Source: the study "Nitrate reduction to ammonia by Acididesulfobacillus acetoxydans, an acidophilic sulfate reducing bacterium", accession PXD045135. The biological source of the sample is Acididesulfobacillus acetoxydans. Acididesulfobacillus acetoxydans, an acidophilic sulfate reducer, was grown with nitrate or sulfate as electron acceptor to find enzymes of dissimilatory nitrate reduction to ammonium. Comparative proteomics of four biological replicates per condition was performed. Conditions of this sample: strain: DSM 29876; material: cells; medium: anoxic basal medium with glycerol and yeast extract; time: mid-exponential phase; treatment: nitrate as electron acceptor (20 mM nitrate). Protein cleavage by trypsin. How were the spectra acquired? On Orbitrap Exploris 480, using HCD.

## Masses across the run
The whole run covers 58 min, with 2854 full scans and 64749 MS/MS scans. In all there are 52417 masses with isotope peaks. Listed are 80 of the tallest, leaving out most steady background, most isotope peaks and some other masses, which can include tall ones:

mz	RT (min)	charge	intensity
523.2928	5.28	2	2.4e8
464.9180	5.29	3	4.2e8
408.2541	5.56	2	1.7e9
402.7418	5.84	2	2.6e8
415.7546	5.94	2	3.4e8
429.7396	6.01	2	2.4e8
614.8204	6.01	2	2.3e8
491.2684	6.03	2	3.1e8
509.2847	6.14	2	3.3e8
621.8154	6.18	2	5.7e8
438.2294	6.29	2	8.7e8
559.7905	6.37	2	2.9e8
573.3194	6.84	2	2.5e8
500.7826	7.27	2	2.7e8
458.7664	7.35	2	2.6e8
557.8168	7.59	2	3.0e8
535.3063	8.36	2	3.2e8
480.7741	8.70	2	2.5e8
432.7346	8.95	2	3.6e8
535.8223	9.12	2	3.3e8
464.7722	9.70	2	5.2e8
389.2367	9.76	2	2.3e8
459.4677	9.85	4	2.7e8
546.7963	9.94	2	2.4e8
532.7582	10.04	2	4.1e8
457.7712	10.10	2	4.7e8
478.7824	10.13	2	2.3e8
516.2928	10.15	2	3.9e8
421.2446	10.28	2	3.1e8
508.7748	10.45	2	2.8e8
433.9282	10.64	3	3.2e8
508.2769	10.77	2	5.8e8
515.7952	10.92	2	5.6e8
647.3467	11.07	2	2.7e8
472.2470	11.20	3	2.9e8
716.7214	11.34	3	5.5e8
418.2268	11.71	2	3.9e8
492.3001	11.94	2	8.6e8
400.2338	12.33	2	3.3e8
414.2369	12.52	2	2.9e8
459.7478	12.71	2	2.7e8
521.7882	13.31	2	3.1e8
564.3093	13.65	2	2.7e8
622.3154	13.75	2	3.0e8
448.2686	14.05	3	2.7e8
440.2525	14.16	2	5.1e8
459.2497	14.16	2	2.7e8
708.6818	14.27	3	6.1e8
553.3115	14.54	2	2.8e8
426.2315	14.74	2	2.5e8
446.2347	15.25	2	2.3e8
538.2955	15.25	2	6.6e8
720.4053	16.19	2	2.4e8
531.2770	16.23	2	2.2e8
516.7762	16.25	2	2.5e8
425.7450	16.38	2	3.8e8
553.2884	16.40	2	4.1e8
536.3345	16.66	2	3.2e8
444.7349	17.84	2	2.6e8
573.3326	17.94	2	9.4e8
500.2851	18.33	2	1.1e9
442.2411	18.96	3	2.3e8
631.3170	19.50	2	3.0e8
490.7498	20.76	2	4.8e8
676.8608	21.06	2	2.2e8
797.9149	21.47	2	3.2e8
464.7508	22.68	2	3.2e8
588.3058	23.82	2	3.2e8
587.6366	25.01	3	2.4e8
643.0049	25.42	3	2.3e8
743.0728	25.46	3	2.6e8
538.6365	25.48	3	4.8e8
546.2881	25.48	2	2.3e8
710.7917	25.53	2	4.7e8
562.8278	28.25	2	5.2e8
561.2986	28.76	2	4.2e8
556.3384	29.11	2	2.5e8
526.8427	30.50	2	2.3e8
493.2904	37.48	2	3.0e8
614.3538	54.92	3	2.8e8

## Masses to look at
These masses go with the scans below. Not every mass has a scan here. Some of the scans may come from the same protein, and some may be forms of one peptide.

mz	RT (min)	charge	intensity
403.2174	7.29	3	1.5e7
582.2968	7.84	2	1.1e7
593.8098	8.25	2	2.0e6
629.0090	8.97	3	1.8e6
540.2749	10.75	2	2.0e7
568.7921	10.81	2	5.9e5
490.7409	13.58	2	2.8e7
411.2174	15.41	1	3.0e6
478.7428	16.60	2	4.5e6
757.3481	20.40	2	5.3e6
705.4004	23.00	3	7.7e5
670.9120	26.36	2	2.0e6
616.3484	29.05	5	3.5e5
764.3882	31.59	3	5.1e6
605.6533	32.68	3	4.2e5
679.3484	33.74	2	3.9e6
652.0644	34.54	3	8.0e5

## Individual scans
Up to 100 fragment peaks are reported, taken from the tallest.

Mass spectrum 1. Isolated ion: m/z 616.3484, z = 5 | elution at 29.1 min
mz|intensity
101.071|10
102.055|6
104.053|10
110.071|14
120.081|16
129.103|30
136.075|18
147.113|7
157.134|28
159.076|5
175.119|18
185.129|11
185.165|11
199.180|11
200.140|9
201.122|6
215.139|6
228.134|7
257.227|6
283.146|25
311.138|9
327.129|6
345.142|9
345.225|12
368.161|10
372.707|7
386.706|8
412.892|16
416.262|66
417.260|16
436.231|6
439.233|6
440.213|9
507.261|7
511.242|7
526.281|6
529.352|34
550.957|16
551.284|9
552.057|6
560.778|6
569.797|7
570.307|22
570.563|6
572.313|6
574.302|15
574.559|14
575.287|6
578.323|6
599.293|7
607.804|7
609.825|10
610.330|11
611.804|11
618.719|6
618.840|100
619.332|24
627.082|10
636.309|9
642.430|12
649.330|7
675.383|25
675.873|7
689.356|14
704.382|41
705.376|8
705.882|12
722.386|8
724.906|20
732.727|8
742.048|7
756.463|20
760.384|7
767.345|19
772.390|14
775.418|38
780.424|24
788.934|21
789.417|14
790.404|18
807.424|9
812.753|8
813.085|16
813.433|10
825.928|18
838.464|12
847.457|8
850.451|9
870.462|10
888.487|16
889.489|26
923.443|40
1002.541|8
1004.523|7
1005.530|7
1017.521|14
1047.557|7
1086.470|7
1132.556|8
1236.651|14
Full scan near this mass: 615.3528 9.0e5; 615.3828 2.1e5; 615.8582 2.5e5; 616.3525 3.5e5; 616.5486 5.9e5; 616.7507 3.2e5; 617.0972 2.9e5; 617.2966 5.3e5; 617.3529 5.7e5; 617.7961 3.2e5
Ranked matches:
* ALKDGLSQHTSITKEEKENLVNLIAVAR (0.90)
Annotated peaks:
416.262 → y4
529.352 → y5
157.134 → a2
756.463 → y7
175.119 → y1
813.085 → b22(3+) 13C
110.071 → immonium H
345.225 → y3
642.430 → y6
185.129 → b2
101.071 → immonium Q
850.451 → b23(3+)
812.753 → b22(3+)
569.797 → b11(2+)
102.055 → immonium E
526.281 → b10(2+)
Likely interfering peptide: FYGVMEGQFR (2+, m/z 617.29): b2 311.138, b3 368.161, y5 636.309, y6 767.345, y8 923.443

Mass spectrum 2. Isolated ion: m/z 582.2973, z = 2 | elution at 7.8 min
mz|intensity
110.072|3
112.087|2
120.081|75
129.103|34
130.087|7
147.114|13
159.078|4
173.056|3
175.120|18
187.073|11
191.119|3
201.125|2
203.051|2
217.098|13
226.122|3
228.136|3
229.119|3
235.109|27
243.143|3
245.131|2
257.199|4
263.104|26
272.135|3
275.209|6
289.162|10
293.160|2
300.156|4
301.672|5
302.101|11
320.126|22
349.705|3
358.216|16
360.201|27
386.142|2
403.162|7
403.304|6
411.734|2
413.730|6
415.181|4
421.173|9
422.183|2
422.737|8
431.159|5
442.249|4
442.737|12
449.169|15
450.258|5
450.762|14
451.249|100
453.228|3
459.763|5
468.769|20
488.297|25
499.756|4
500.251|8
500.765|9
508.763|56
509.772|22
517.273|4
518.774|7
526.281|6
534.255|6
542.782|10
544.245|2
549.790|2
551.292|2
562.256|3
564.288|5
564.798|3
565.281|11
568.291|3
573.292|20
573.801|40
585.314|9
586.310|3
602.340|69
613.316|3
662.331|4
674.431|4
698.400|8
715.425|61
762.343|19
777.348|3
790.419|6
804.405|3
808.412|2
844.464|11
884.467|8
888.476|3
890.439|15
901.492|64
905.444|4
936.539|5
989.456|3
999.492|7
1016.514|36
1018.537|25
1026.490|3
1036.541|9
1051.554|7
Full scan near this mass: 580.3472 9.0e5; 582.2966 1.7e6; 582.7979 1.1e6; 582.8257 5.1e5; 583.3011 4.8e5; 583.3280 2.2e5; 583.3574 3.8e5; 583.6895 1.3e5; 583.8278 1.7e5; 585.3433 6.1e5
Ranked matches:
* FDGELNKANR (0.99)
Annotated peaks:
451.249 → y8(2+)
120.081 → immonium F
602.340 → y5
901.492 → y8
715.425 → y6
508.763 → y9(2+)
1016.514 → y9
360.201 → y3
235.109 → a2
263.104 → b2
488.297 → y4
320.126 → b3
573.292 → parent-18(2+)
175.120 → y1
358.216 → y6(2+)
449.169 → b4
442.737 → y8-17(2+)
302.101 → internal-DGE
844.464 → y7
187.073 → internal-GE
289.162 → y2
585.314 → y5-17
421.173 → a4
698.400 → y6-17
884.467 → y8-17
500.251 → y9-17(2+)
422.737 → y7(2+)
999.492 → y9-17
534.255 → a5
413.730 → y7-18(2+)
431.159 → b4-18
301.672 → y5(2+)
415.181 → internal-DGEL
300.156 → internal-GEL
159.078 → internal-GE-28
499.756 → y9-18(2+)
349.705 → y6-17(2+)
173.056 → internal-DG
228.136 → internal-LN
272.135 → y2-17
562.256 → b5
293.160 → y5-17(2+)
112.087 → immonium R-17
544.245 → b5-18

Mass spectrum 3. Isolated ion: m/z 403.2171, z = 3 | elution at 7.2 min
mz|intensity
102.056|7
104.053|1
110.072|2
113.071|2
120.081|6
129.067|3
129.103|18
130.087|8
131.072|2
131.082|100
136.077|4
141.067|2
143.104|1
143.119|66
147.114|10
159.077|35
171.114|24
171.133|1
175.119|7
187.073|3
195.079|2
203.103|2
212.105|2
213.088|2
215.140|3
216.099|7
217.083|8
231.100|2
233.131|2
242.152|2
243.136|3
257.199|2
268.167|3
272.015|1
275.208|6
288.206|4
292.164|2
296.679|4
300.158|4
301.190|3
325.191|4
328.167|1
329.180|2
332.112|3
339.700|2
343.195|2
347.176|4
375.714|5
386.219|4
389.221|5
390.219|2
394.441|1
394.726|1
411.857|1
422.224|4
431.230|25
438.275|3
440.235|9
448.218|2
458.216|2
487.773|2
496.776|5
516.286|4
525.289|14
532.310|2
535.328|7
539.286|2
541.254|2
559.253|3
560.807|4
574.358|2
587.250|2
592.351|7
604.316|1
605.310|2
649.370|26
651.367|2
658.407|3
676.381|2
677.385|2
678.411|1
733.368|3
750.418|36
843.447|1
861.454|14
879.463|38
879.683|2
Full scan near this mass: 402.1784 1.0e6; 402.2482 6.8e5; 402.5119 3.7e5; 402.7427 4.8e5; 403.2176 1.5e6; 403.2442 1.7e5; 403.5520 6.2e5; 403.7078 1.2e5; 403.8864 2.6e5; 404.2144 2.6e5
Ranked matches:
* SAGIETGGPYKK (0.99)
Annotated peaks:
131.082 → a2
143.119 → internal-GI-28
879.463 → y8
750.418 → y7
159.077 → b2
649.370 → y6
431.230 → y8-18(2+)
171.114 → internal-GI
129.103 → y1-18
525.289 → y10(2+)
861.454 → y8-18
147.114 → y1
440.235 → y8(2+)
130.087 → y1-17
216.099 → b3
592.351 → y5
102.056 → immonium E
535.328 → y4
275.208 → y2
496.776 → y9(2+)
389.221 → internal-PYK
375.714 → y7(2+)
300.158 → internal-GIE
296.679 → y5(2+)
560.807 → y11(2+)
136.077 → immonium Y
325.191 → y6(2+)
516.286 → y10-18(2+)
301.190 → a4
438.275 → y3
243.136 → internal-IE
215.140 → internal-IE-28
129.067 → internal-AG
268.167 → y4(2+)
487.773 → y9-18(2+)
213.088 → internal-ET-18
257.199 → y2-18
141.067 → b2-18
203.103 → internal-ET-28
242.152 → internal-AGI
231.100 → internal-ET
329.180 → b4
212.105 → internal-GGP

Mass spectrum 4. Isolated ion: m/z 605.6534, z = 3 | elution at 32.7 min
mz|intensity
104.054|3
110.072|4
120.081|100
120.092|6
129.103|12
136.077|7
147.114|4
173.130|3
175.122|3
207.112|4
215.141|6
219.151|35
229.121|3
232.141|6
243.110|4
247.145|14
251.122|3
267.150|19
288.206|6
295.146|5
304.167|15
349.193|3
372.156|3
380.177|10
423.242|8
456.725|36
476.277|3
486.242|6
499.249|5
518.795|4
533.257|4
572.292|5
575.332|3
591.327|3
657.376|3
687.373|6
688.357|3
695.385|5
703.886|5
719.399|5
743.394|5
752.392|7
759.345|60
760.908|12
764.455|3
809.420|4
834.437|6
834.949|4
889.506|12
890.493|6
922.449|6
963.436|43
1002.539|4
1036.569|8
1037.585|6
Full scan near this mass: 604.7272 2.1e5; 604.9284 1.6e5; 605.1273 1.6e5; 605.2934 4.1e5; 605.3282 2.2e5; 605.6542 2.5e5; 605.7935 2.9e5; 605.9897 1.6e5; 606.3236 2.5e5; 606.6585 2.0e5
Ranked matches:
* FFNQELFGLDKTLDK (0.99)
Annotated peaks:
120.081 → immonium F
267.150 → a2
889.506 → y8
760.908 → y13(2+)
129.103 → y1-18
1036.569 → y9
752.392 → y13-17(2+)
834.437 → y14(2+)
703.886 → y12(2+)
719.399 → y6
295.146 → b2
147.114 → y1
518.795 → y9(2+)
372.156 → internal-NQE
476.277 → y4
575.332 → y10(2+)

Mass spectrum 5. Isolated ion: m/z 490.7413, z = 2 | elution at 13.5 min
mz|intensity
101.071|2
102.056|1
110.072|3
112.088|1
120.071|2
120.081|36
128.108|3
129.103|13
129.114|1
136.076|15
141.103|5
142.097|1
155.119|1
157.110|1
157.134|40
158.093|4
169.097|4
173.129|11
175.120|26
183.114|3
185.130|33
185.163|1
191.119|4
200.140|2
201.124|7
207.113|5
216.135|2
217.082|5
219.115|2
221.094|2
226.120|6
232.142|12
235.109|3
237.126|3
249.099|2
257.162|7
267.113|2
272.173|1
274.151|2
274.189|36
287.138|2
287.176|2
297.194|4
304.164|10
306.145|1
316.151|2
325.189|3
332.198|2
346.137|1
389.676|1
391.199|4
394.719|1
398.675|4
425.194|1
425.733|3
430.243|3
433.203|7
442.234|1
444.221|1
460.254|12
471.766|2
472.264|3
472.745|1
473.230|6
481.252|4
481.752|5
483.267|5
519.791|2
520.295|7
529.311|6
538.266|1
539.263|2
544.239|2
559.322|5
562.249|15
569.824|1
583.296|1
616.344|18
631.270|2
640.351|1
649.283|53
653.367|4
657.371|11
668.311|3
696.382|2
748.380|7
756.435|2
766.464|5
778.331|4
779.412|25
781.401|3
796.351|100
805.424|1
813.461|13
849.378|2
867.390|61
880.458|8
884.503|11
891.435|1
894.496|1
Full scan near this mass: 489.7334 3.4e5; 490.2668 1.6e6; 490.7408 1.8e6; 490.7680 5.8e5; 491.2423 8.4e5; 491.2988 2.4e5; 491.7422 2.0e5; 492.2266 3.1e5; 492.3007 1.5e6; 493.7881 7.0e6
Ranked matches:
* IAFSEEER (0.99)
Annotated peaks:
796.351 → y6
867.390 → y7
649.283 → y5
157.134 → a2
120.081 → immonium F
185.130 → b2
175.120 → y1
562.249 → y4
304.164 → y2
433.203 → y3
207.113 → internal-FS-28
217.082 → internal-SE
398.675 → y6(2+)
158.093 → y1-17
191.119 → internal-AF-28
235.109 → internal-FS
849.378 → y7-18
287.138 → y2-17
219.115 → internal-AF
332.198 → b3
544.239 → y4-18
631.270 → y5-18
102.056 → immonium E
157.110 → y1-18
129.114 → immonium R
306.145 → internal-AFS
425.194 → y7-18(2+)
389.676 → y6-18(2+)
112.088 → immonium R-17
Likely interfering peptide: VTYGVGVER (2+, m/z 490.27): b2 201.124, y4 460.254, y5 559.322, y6 616.344, y7 779.412, y8 880.458

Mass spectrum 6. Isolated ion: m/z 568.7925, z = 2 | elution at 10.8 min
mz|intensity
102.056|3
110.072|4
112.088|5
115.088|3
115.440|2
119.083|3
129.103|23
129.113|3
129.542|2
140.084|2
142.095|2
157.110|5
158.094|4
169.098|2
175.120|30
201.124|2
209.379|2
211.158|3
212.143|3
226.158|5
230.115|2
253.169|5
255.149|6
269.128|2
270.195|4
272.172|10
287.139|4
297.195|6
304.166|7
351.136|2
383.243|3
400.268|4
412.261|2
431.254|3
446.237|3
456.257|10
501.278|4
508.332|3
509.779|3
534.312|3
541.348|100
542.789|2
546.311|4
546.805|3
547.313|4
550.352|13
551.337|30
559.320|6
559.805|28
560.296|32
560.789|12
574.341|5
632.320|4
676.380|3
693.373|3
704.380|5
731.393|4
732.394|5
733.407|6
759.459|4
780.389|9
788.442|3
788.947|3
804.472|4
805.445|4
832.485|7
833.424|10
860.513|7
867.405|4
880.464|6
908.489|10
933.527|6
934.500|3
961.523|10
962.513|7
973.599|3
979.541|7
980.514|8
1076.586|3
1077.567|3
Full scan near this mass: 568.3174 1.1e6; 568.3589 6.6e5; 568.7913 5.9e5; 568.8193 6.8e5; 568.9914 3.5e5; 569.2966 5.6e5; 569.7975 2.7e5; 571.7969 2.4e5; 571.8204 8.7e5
Ranked matches:
* RIAFSEEER (0.90)
Annotated peaks:
175.120 → y1
833.424 → b7
304.166 → y2
157.110 → y1-18
253.169 → b2-17
704.380 → b6
112.088 → immonium R-17
287.139 → y2-17
158.094 → y1-17
270.195 → b2
129.113 → a1
102.056 → immonium E
Likely interfering peptide: RVTYGVGVER (2+, m/z 568.32): b6 676.380, b7 733.407, y8 880.464, b9 961.523

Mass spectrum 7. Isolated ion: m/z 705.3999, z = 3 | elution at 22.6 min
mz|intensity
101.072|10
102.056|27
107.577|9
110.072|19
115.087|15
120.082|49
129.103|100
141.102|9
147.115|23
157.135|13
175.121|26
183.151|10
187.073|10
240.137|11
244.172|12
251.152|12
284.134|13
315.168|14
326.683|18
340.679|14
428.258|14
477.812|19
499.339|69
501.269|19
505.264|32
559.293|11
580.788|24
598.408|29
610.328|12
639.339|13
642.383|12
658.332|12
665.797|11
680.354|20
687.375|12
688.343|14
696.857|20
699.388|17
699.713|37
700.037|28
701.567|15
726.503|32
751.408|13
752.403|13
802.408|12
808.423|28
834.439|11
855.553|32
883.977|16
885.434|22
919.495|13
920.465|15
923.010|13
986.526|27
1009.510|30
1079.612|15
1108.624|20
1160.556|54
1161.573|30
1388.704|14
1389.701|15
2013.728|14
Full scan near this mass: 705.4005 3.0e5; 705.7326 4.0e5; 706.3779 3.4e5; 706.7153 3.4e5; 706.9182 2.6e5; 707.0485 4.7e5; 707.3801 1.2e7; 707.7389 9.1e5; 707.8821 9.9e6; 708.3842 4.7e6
Ranked matches:
* LRLEEEFGGEVEKVPVKR (0.90)
Annotated peaks:
499.339 → y4
1160.556 → b10
120.082 → immonium F
726.503 → y6
855.553 → y7
598.408 → y5
808.423 → b14(2+)
102.056 → immonium E
175.121 → y1
580.788 → b10(2+)
477.812 → y8(2+)
699.388 → parent-18(3+)
752.403 → b6-18

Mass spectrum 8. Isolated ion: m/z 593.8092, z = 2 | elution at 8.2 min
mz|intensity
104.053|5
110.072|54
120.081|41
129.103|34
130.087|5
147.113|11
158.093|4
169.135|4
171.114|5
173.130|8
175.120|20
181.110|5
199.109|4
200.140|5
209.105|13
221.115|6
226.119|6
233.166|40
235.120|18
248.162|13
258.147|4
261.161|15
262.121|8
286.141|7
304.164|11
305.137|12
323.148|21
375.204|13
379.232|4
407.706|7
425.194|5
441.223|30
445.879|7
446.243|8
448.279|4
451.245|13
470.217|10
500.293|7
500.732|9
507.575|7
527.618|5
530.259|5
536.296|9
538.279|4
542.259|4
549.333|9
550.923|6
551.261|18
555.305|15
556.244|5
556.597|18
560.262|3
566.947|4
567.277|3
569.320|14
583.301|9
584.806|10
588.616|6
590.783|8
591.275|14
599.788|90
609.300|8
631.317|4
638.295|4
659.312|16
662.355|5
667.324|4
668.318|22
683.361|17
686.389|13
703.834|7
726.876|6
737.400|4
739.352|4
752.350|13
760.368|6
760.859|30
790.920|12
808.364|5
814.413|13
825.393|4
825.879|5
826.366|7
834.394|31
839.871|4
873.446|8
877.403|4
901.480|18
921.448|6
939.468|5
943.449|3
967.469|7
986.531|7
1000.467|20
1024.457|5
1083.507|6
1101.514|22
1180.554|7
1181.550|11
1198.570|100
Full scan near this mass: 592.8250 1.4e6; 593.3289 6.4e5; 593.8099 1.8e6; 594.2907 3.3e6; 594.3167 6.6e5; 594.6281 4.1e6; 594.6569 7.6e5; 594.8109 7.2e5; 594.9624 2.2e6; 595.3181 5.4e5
Ranked matches:
* DGLSQHTSITK (0.99)
Annotated peaks:
110.072 → immonium H
129.103 → y1-18
901.480 → y8
686.389 → y6
451.245 → y8(2+)
248.162 → y2
147.113 → y1
584.806 → parent-18(2+)
536.296 → y10(2+)
549.333 → y5
826.366 → b8
286.141 → b3
921.448 → b9-18
130.087 → y1-17
808.364 → b8-18
939.468 → b9
739.352 → b7
638.295 → b6
448.279 → y4
258.147 → a3
Likely interfering peptide: LFNAHPTGEMNKHER (3+, m/z 594.29): y1 175.120, b2 261.161, y2 304.164, b3 375.204, y3 441.223, b4 446.243, y4 569.320, b5 583.301, y5 683.361, y7 943.449, b9 967.469, y8 1000.467, y9 1101.514, y10 1198.570

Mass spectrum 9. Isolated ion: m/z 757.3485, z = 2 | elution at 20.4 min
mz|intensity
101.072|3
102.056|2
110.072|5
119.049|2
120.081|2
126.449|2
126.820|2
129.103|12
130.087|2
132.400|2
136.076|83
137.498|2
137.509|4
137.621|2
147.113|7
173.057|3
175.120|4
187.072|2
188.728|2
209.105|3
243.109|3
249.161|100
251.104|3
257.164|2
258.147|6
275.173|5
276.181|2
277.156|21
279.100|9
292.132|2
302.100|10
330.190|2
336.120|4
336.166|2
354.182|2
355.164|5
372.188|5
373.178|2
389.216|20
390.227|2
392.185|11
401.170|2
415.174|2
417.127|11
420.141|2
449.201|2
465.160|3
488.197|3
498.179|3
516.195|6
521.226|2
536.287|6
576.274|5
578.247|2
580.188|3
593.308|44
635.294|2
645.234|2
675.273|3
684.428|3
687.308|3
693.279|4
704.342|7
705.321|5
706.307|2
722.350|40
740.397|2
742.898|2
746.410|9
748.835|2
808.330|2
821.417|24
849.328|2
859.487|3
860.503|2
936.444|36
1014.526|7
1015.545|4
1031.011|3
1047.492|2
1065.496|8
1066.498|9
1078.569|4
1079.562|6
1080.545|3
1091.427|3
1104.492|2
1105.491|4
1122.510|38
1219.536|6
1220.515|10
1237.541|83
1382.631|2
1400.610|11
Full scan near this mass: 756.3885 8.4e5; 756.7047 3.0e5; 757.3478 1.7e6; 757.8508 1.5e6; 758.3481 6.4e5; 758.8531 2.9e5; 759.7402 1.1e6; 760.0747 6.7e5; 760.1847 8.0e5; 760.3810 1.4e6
Ranked matches:
* LYDGEDVEGFNQK (0.99)
Annotated peaks:
249.161 → a2
136.076 → immonium Y
1237.541 → y11
593.308 → y5
722.350 → y6
1122.510 → y10
936.444 → y8
821.417 → y7
277.156 → b2
389.216 → y3
129.103 → y1-18
1400.610 → y12
392.185 → b3
417.127 → internal-DGED
302.100 → internal-DGE
1220.515 → y11-17
279.100 → internal-YD
1066.498 → y9 13C
1065.496 → y9
147.113 → y1
704.342 → y6-18
258.147 → y2-17
1219.536 → y11-18
536.287 → y4
705.321 → y6-17
372.188 → y3-17
576.274 → y5-17
275.173 → y2
693.279 → b6
336.120 → internal-YDG
1105.491 → y10-17
101.072 → immonium Q
251.104 → internal-YD-28
173.057 → internal-DG
243.109 → internal-NQ
675.273 → b6-18
130.087 → y1-17
1047.492 → y9-18
120.081 → immonium F
401.170 → internal-GEDV
1104.492 → y10-18
748.835 → parent-17(2+)
187.072 → internal-GE
578.247 → b5
257.164 → y2-18
449.201 → b4
102.056 → immonium E

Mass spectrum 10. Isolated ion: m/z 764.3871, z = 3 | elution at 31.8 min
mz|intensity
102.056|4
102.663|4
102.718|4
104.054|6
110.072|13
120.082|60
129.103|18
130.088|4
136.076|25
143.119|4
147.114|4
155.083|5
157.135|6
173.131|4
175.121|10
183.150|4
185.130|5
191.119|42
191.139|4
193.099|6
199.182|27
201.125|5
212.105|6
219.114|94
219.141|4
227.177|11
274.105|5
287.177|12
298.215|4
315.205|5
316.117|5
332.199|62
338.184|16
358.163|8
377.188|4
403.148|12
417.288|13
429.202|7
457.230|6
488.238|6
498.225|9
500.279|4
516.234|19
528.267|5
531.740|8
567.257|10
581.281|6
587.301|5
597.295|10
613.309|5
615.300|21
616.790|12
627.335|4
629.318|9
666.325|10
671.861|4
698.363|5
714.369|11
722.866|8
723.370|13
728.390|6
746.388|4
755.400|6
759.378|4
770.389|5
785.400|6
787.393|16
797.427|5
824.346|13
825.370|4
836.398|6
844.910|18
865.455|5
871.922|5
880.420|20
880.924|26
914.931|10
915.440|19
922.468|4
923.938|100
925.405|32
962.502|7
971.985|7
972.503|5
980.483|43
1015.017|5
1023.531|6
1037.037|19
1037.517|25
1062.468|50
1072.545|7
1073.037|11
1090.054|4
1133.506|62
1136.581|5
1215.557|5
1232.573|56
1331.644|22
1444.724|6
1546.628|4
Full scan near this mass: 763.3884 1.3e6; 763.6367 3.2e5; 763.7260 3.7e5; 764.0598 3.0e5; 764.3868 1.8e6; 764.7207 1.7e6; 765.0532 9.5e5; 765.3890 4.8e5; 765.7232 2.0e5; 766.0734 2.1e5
Ranked matches:
* FALISADELVVAHTNENEYR (0.99)
Annotated peaks:
923.938 → y16(2+)
219.114 → b2
332.199 → b3
1133.506 → y9
120.082 → immonium F
1232.573 → y10
1062.468 → y8
980.483 → y17(2+)
191.119 → a2
925.405 → y7
199.182 → internal-LI-28
880.924 → y15(2+) 13C
136.076 → immonium Y
1331.644 → y11
880.420 → y15(2+)
915.440 → y16-18(2+) 13C
844.910 → y14(2+)
338.184 → y2
787.393 → y13(2+)
110.072 → immonium H
723.370 → y12(2+) 13C
403.148 → internal-SADE
616.790 → y10(2+)
227.177 → internal-LI
175.121 → y1
914.931 → y16-18(2+)
567.257 → y9(2+)
666.325 → y11(2+)
358.163 → internal-DEL
722.866 → y12(2+)
531.740 → y8(2+)
1072.545 → y19(2+)
429.202 → internal-ADEL
457.230 → internal-DELV
836.398 → y14-17(2+)
1444.724 → y12
157.135 → internal-AL-28
201.125 → internal-IS
316.117 → internal-ADE
274.105 → internal-SAD
185.130 → internal-AL
1215.557 → y10-17
298.215 → internal-ALI
102.056 → immonium E
173.131 → internal-IS-28

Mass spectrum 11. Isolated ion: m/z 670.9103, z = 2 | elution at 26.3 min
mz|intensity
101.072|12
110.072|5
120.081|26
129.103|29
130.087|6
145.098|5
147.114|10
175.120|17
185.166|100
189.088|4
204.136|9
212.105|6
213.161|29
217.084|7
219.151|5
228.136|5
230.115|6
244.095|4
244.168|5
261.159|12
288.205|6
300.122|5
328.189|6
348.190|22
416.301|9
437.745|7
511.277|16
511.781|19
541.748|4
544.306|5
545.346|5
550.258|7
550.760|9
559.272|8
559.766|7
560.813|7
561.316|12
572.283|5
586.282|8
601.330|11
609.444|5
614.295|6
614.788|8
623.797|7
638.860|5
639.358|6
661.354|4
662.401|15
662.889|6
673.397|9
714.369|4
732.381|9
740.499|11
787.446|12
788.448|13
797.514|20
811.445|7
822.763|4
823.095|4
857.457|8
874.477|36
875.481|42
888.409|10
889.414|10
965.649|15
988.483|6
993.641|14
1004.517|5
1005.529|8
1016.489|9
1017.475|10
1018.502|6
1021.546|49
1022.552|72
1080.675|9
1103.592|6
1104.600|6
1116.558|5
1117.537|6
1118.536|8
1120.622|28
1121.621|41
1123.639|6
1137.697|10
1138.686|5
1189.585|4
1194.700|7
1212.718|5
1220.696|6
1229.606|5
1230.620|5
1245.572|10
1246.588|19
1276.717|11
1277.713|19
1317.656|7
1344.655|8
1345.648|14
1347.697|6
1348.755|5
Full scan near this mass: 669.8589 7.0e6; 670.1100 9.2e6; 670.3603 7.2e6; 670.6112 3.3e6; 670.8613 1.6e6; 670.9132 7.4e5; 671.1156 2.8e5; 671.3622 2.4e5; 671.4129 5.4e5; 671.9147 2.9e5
Ranked matches:
* RILLLMGPVSGGK (0.90)
Annotated peaks:
129.103 → y1-18
348.190 → y4
797.514 → b7
662.401 → parent-17(2+)
993.641 → b9
261.159 → y3
601.330 → y7
740.499 → b6
1137.697 → b11
147.114 → y1
204.136 → y2
732.381 → y8
1080.675 → b10
1194.700 → b12
130.087 → y1-17
544.306 → y6
609.444 → b5
714.369 → y8-18
Likely interfering peptide: IVDTTLRDGEQTAGVVFSNQEKLR (4+, m/z 669.86): y1 175.120, b2 213.161, y2 288.205, b3 328.189, y3 416.301, y4 545.346, y6 787.446, y7 874.477, y8 1021.546, y9 1120.622, y11 1276.717

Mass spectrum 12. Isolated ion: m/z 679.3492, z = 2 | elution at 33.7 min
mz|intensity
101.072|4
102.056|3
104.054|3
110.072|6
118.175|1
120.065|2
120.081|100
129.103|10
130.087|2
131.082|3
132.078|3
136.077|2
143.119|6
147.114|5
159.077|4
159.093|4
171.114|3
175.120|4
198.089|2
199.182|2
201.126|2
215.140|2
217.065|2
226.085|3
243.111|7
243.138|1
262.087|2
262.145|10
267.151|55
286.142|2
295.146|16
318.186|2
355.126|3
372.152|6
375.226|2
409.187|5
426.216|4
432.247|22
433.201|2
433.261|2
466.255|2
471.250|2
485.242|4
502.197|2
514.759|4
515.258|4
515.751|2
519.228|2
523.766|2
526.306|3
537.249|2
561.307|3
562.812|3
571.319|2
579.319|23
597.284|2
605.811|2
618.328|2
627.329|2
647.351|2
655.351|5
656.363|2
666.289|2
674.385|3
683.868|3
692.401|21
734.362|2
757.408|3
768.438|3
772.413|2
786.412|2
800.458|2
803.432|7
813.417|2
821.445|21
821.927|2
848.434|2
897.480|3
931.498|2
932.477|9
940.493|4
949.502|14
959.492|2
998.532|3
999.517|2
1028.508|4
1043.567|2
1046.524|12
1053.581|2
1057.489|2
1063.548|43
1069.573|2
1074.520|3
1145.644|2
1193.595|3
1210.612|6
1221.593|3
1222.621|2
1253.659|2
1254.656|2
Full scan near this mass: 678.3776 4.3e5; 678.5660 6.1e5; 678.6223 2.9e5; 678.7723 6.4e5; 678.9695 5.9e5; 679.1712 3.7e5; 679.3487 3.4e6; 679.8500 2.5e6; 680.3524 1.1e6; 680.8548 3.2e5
Relative to scan 4, the neutral mass is about 457.25 Da lighter. Shared peaks include scan 4's b2 and y1. Moved by the same mass, divided by the ion's charge: scan 4's y6 to 262.145 (y2 here), y8 to 432.247 (y4 here), y9 to 579.319 (y5 here), y14(2+) to 605.811 (y10(2+) here).
Ranked matches:
* FFNQELFGLDK (0.99)
Annotated peaks:
120.081 → immonium F
267.151 → a2
1063.548 → y9
579.319 → y5
432.247 → y4
821.445 → y7
692.401 → y6
295.146 → b2
949.502 → y8
1046.524 → y9-17
262.145 → y2
129.103 → y1-18
932.477 → y8-17
803.432 → y7-18
243.111 → internal-NQ
143.119 → internal-GL-28
1210.612 → y10
372.152 → internal-NQE
147.114 → y1
409.187 → b3
485.242 → internal-NQEL
101.072 → immonium Q
674.385 → y6-18
171.114 → internal-GL
1193.595 → y10-17
102.056 → immonium E
561.307 → y5-18
466.255 → y8-18(2+)
130.087 → y1-17
537.249 → b4
931.498 → y8-18
286.142 → internal-GLD
666.289 → b5
375.226 → y3
523.766 → y9-17(2+)
605.811 → y10(2+)
Likely interfering peptide: SALPNSEILIHQPLIGGHGLSGQATEIEIHTR (5+, m/z 678.57): b2 159.077, y1 175.120, y5 655.351, y6 768.438, y7 897.480, y8 998.532, y9 1069.573, y11 1254.656

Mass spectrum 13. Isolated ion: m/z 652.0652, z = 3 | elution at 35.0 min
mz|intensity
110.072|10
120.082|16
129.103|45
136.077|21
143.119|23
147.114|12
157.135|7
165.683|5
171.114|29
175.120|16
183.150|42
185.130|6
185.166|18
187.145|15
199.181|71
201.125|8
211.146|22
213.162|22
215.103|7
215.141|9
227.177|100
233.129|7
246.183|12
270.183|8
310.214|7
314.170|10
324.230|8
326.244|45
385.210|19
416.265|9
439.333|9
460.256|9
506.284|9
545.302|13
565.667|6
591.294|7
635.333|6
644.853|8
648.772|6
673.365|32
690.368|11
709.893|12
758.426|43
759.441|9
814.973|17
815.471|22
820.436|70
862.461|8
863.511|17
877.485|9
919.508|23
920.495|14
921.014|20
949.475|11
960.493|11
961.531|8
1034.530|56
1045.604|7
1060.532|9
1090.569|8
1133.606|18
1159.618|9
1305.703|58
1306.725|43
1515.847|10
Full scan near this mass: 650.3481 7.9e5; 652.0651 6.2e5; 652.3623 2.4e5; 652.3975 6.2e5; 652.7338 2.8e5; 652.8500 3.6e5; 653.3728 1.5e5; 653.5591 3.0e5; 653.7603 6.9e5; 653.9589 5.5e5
Ranked matches:
* IIVLPIPYNLKVSEEVK (0.99)
Annotated peaks:
227.177 → b2
199.181 → a2
1305.703 → y11
326.244 → b3
129.103 → y1-18
758.426 → y13(2+)
815.471 → y14(2+) 13C
136.077 → immonium Y
814.973 → y14(2+)
147.114 → y1
709.893 → y12(2+)
246.183 → y2
690.368 → y6
1515.847 → y13
439.333 → b4
644.853 → y11-17(2+)
324.230 → internal-LPI
1045.604 → y9
310.214 → internal-VLP
591.294 → y5
Likely interfering peptide: GIVDVFQEAGLR (2+, m/z 652.36): b2 171.114, y1 175.120, b3 270.183, b4 385.210, y4 416.265, y5 545.302, y6 673.365, y7 820.436, y8 919.508, y9 1034.530, y10 1133.606

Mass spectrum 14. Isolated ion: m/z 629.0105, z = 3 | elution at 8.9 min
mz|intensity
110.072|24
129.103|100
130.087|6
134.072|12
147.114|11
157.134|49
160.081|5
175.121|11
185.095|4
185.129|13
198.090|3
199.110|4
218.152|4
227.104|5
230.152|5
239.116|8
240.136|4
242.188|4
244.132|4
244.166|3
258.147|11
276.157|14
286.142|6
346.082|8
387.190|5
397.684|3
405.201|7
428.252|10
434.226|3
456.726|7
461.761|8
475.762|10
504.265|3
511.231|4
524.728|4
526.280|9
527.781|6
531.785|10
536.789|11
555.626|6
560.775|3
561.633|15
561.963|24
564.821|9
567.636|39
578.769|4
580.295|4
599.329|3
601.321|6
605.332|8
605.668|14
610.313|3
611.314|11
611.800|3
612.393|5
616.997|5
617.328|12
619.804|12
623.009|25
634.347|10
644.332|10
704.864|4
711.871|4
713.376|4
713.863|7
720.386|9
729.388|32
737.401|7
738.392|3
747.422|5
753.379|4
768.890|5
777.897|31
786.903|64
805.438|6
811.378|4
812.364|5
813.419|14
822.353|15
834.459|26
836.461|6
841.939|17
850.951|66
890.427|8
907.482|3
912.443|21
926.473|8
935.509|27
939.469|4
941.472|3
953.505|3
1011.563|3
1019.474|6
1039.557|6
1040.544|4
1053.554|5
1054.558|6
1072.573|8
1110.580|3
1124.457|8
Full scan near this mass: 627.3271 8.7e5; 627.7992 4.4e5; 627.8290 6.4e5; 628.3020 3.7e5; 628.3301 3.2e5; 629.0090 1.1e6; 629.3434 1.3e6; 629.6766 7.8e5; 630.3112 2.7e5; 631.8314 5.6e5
Ranked matches:
* ALKDGLSQHTSITKEEK (0.99)
Annotated peaks:
129.103 → y1-18
850.951 → y15(2+)
786.903 → y14(2+)
157.134 → a2
567.636 → y15(3+)
729.388 → y13(2+)
777.897 → y14-18(2+)
935.509 → y8
834.459 → y7
623.009 → parent-18(3+)
110.072 → immonium H
841.939 → y15-18(2+)
276.157 → y2
605.668 → y16(3+) 13C
185.129 → b2
617.328 → b12-18(2+)
258.147 → y2-18
147.114 → y1
536.789 → y9(2+)
634.347 → y5
644.332 → y11(2+)
475.762 → b9(2+)
428.252 → b4
526.280 → b10(2+)
720.386 → y13-18(2+)
1072.573 → y9
605.332 → y16(3+)
239.116 → internal-HT
405.201 → y3
130.087 → y1-17
1054.558 → y9-18
527.781 → y9-18(2+)
805.438 → b15(2+)
286.142 → internal-DGL
387.190 → y3-18
230.152 → internal-TK
747.422 → y6
244.132 → internal-KD
242.188 → internal-LK
907.482 → y16(2+)

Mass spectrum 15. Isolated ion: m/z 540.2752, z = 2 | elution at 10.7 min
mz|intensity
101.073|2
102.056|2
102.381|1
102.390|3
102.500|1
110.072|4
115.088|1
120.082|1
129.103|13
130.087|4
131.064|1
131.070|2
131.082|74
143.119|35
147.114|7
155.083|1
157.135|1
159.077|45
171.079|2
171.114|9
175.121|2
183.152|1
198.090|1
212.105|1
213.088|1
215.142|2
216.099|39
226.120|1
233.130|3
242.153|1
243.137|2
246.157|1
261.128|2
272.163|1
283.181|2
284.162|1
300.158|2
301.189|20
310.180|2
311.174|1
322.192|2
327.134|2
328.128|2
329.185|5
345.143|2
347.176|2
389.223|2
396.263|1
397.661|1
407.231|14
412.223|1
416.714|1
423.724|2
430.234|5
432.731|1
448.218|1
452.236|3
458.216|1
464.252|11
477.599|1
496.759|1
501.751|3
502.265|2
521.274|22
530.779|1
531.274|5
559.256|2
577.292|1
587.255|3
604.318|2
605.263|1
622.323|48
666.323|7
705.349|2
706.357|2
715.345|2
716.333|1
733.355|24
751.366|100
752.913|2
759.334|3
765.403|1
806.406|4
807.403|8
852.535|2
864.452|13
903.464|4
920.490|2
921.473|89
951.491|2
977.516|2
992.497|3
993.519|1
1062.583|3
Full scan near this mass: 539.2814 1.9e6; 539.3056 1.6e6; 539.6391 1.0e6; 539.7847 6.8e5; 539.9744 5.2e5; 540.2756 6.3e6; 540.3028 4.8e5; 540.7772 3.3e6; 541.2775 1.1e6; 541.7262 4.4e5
Compared with scan 3, this peptide measures about 128.09 Da lighter. Shared peaks include that scan's b2, b3, b4 and y1. Moved by the same mass: scan 3's y3 to 310.180 (y2 here), y4 to 407.231 (y3 here), y5 to 464.252 (y4 here), y6 to 521.274 (y5 here), y7 to 622.323 (y6 here).
Ranked matches:
* SAGIETGGPYK (0.99)
Annotated peaks:
751.366 → y7
921.473 → y9
131.082 → a2
622.323 → y6
159.077 → b2
216.099 → b3
143.119 → internal-GI-28
733.355 → y7-18
521.274 → y5
301.189 → a4
407.231 → y3
864.452 → y8
129.103 → y1-18
464.252 → y4
171.114 → internal-GI
147.114 → y1
531.274 → parent-18(2+)
329.185 → b4
130.087 → y1-17
903.464 → y9-18
452.236 → y9-18(2+)
310.180 → y2
300.158 → internal-GIE
215.142 → internal-IE-28
604.318 → y6-18
102.056 → immonium E
243.137 → internal-IE
345.143 → internal-ETGG
389.223 → y3-18
423.724 → y8-18(2+)
198.090 → b3-18
432.731 → y8(2+)
311.174 → b4-18
212.105 → internal-GGP
155.083 → internal-GP
496.759 → y10(2+)
242.153 → internal-AGI

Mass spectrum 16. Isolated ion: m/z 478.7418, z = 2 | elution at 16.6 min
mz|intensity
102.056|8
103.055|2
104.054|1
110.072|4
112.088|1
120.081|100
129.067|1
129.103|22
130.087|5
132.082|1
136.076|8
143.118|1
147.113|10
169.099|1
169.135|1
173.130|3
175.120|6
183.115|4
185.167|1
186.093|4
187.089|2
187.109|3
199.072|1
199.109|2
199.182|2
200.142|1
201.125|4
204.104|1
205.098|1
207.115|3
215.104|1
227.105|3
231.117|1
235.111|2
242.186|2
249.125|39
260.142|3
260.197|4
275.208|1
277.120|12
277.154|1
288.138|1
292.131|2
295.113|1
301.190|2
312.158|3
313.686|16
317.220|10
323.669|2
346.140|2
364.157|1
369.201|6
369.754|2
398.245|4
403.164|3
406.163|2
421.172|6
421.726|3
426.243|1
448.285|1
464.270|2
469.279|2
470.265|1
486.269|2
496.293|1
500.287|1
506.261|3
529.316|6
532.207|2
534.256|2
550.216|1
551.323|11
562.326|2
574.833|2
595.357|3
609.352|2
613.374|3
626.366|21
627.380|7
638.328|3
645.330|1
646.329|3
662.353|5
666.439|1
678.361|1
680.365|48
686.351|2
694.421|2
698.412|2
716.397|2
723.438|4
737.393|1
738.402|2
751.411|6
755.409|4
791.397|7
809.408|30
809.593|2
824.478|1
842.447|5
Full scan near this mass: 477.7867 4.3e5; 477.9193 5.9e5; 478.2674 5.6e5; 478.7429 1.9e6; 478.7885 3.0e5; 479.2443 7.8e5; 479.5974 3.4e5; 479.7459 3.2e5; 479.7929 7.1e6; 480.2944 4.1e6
Ranked matches:
* FEEAYGIK (0.99)
Annotated peaks:
120.081 → immonium F
680.365 → y6
249.125 → a2
809.408 → y7
129.103 → y1-18
277.120 → b2
551.323 → y5
317.220 → y3
147.113 → y1
102.056 → immonium E
136.076 → immonium Y
791.397 → y7-18
421.172 → internal-EAYG
662.353 → y6-18
130.087 → y1-17
260.197 → y2
406.163 → b3
292.131 → internal-AYG
242.186 → y2-18

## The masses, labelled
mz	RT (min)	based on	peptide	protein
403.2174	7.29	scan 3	SAGIETGGPYKK	PrkA serine protein kinase C-terminal domain (A0A8S0XBH5)
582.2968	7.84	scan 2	FDGELNKANR	PrkA serine protein kinase C-terminal domain (A0A8S0XBH5)
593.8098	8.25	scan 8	DGLSQHTSITK	PrkA serine protein kinase C-terminal domain (A0A8S0XBH5)
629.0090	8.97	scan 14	ALKDGLSQHTSITKEEK	PrkA serine protein kinase C-terminal domain (A0A8S0XBH5)
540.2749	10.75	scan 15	SAGIETGGPYK	PrkA serine protein kinase C-terminal domain (A0A8S0XBH5)
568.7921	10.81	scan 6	RIAFSEEER	PrkA serine protein kinase C-terminal domain (A0A8S0XBH5)
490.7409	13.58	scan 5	IAFSEEER	PrkA serine protein kinase C-terminal domain (A0A8S0XBH5)
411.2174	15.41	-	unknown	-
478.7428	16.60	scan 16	FEEAYGIK	PrkA serine protein kinase C-terminal domain (A0A8S0XBH5)
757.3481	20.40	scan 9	LYDGEDVEGFNQK	PrkA serine protein kinase C-terminal domain (A0A8S0XBH5)
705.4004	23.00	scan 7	LRLEEEFGGEVEKVPVKR	PrkA serine protein kinase C-terminal domain (A0A8S0XBH5)
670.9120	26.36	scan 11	RILLLMGPVSGGK	PrkA serine protein kinase C-terminal domain (A0A8S0XBH5)
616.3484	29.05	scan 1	ALKDGLSQHTSITKEEKENLVNLIAVAR	PrkA serine protein kinase C-terminal domain (A0A8S0XBH5)
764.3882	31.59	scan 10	FALISADELVVAHTNENEYR	PrkA serine protein kinase C-terminal domain (A0A8S0XBH5)
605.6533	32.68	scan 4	FFNQELFGLDKTLDK	PrkA serine protein kinase C-terminal domain (A0A8S0XBH5)
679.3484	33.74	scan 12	FFNQELFGLDK	PrkA serine protein kinase C-terminal domain (A0A8S0XBH5)
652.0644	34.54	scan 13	IIVLPIPYNLKVSEEVK	PrkA serine protein kinase C-terminal domain (A0A8S0XBH5)

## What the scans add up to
- Scans 1, 2, 3, 4, 5, 6, 7, 8, 9, 10, 11, 12, 13, 14, 15 and 16: 16 peptides of PrkA serine protein kinase C-terminal domain (DEACI_1900, A0A8S0XBH5). These scans cover residues 50-61, 64-78, 96-108, 154-161, 172-197, 239-248, 281-300, 315-331, 380-392 and 440-467 of its 633 residues.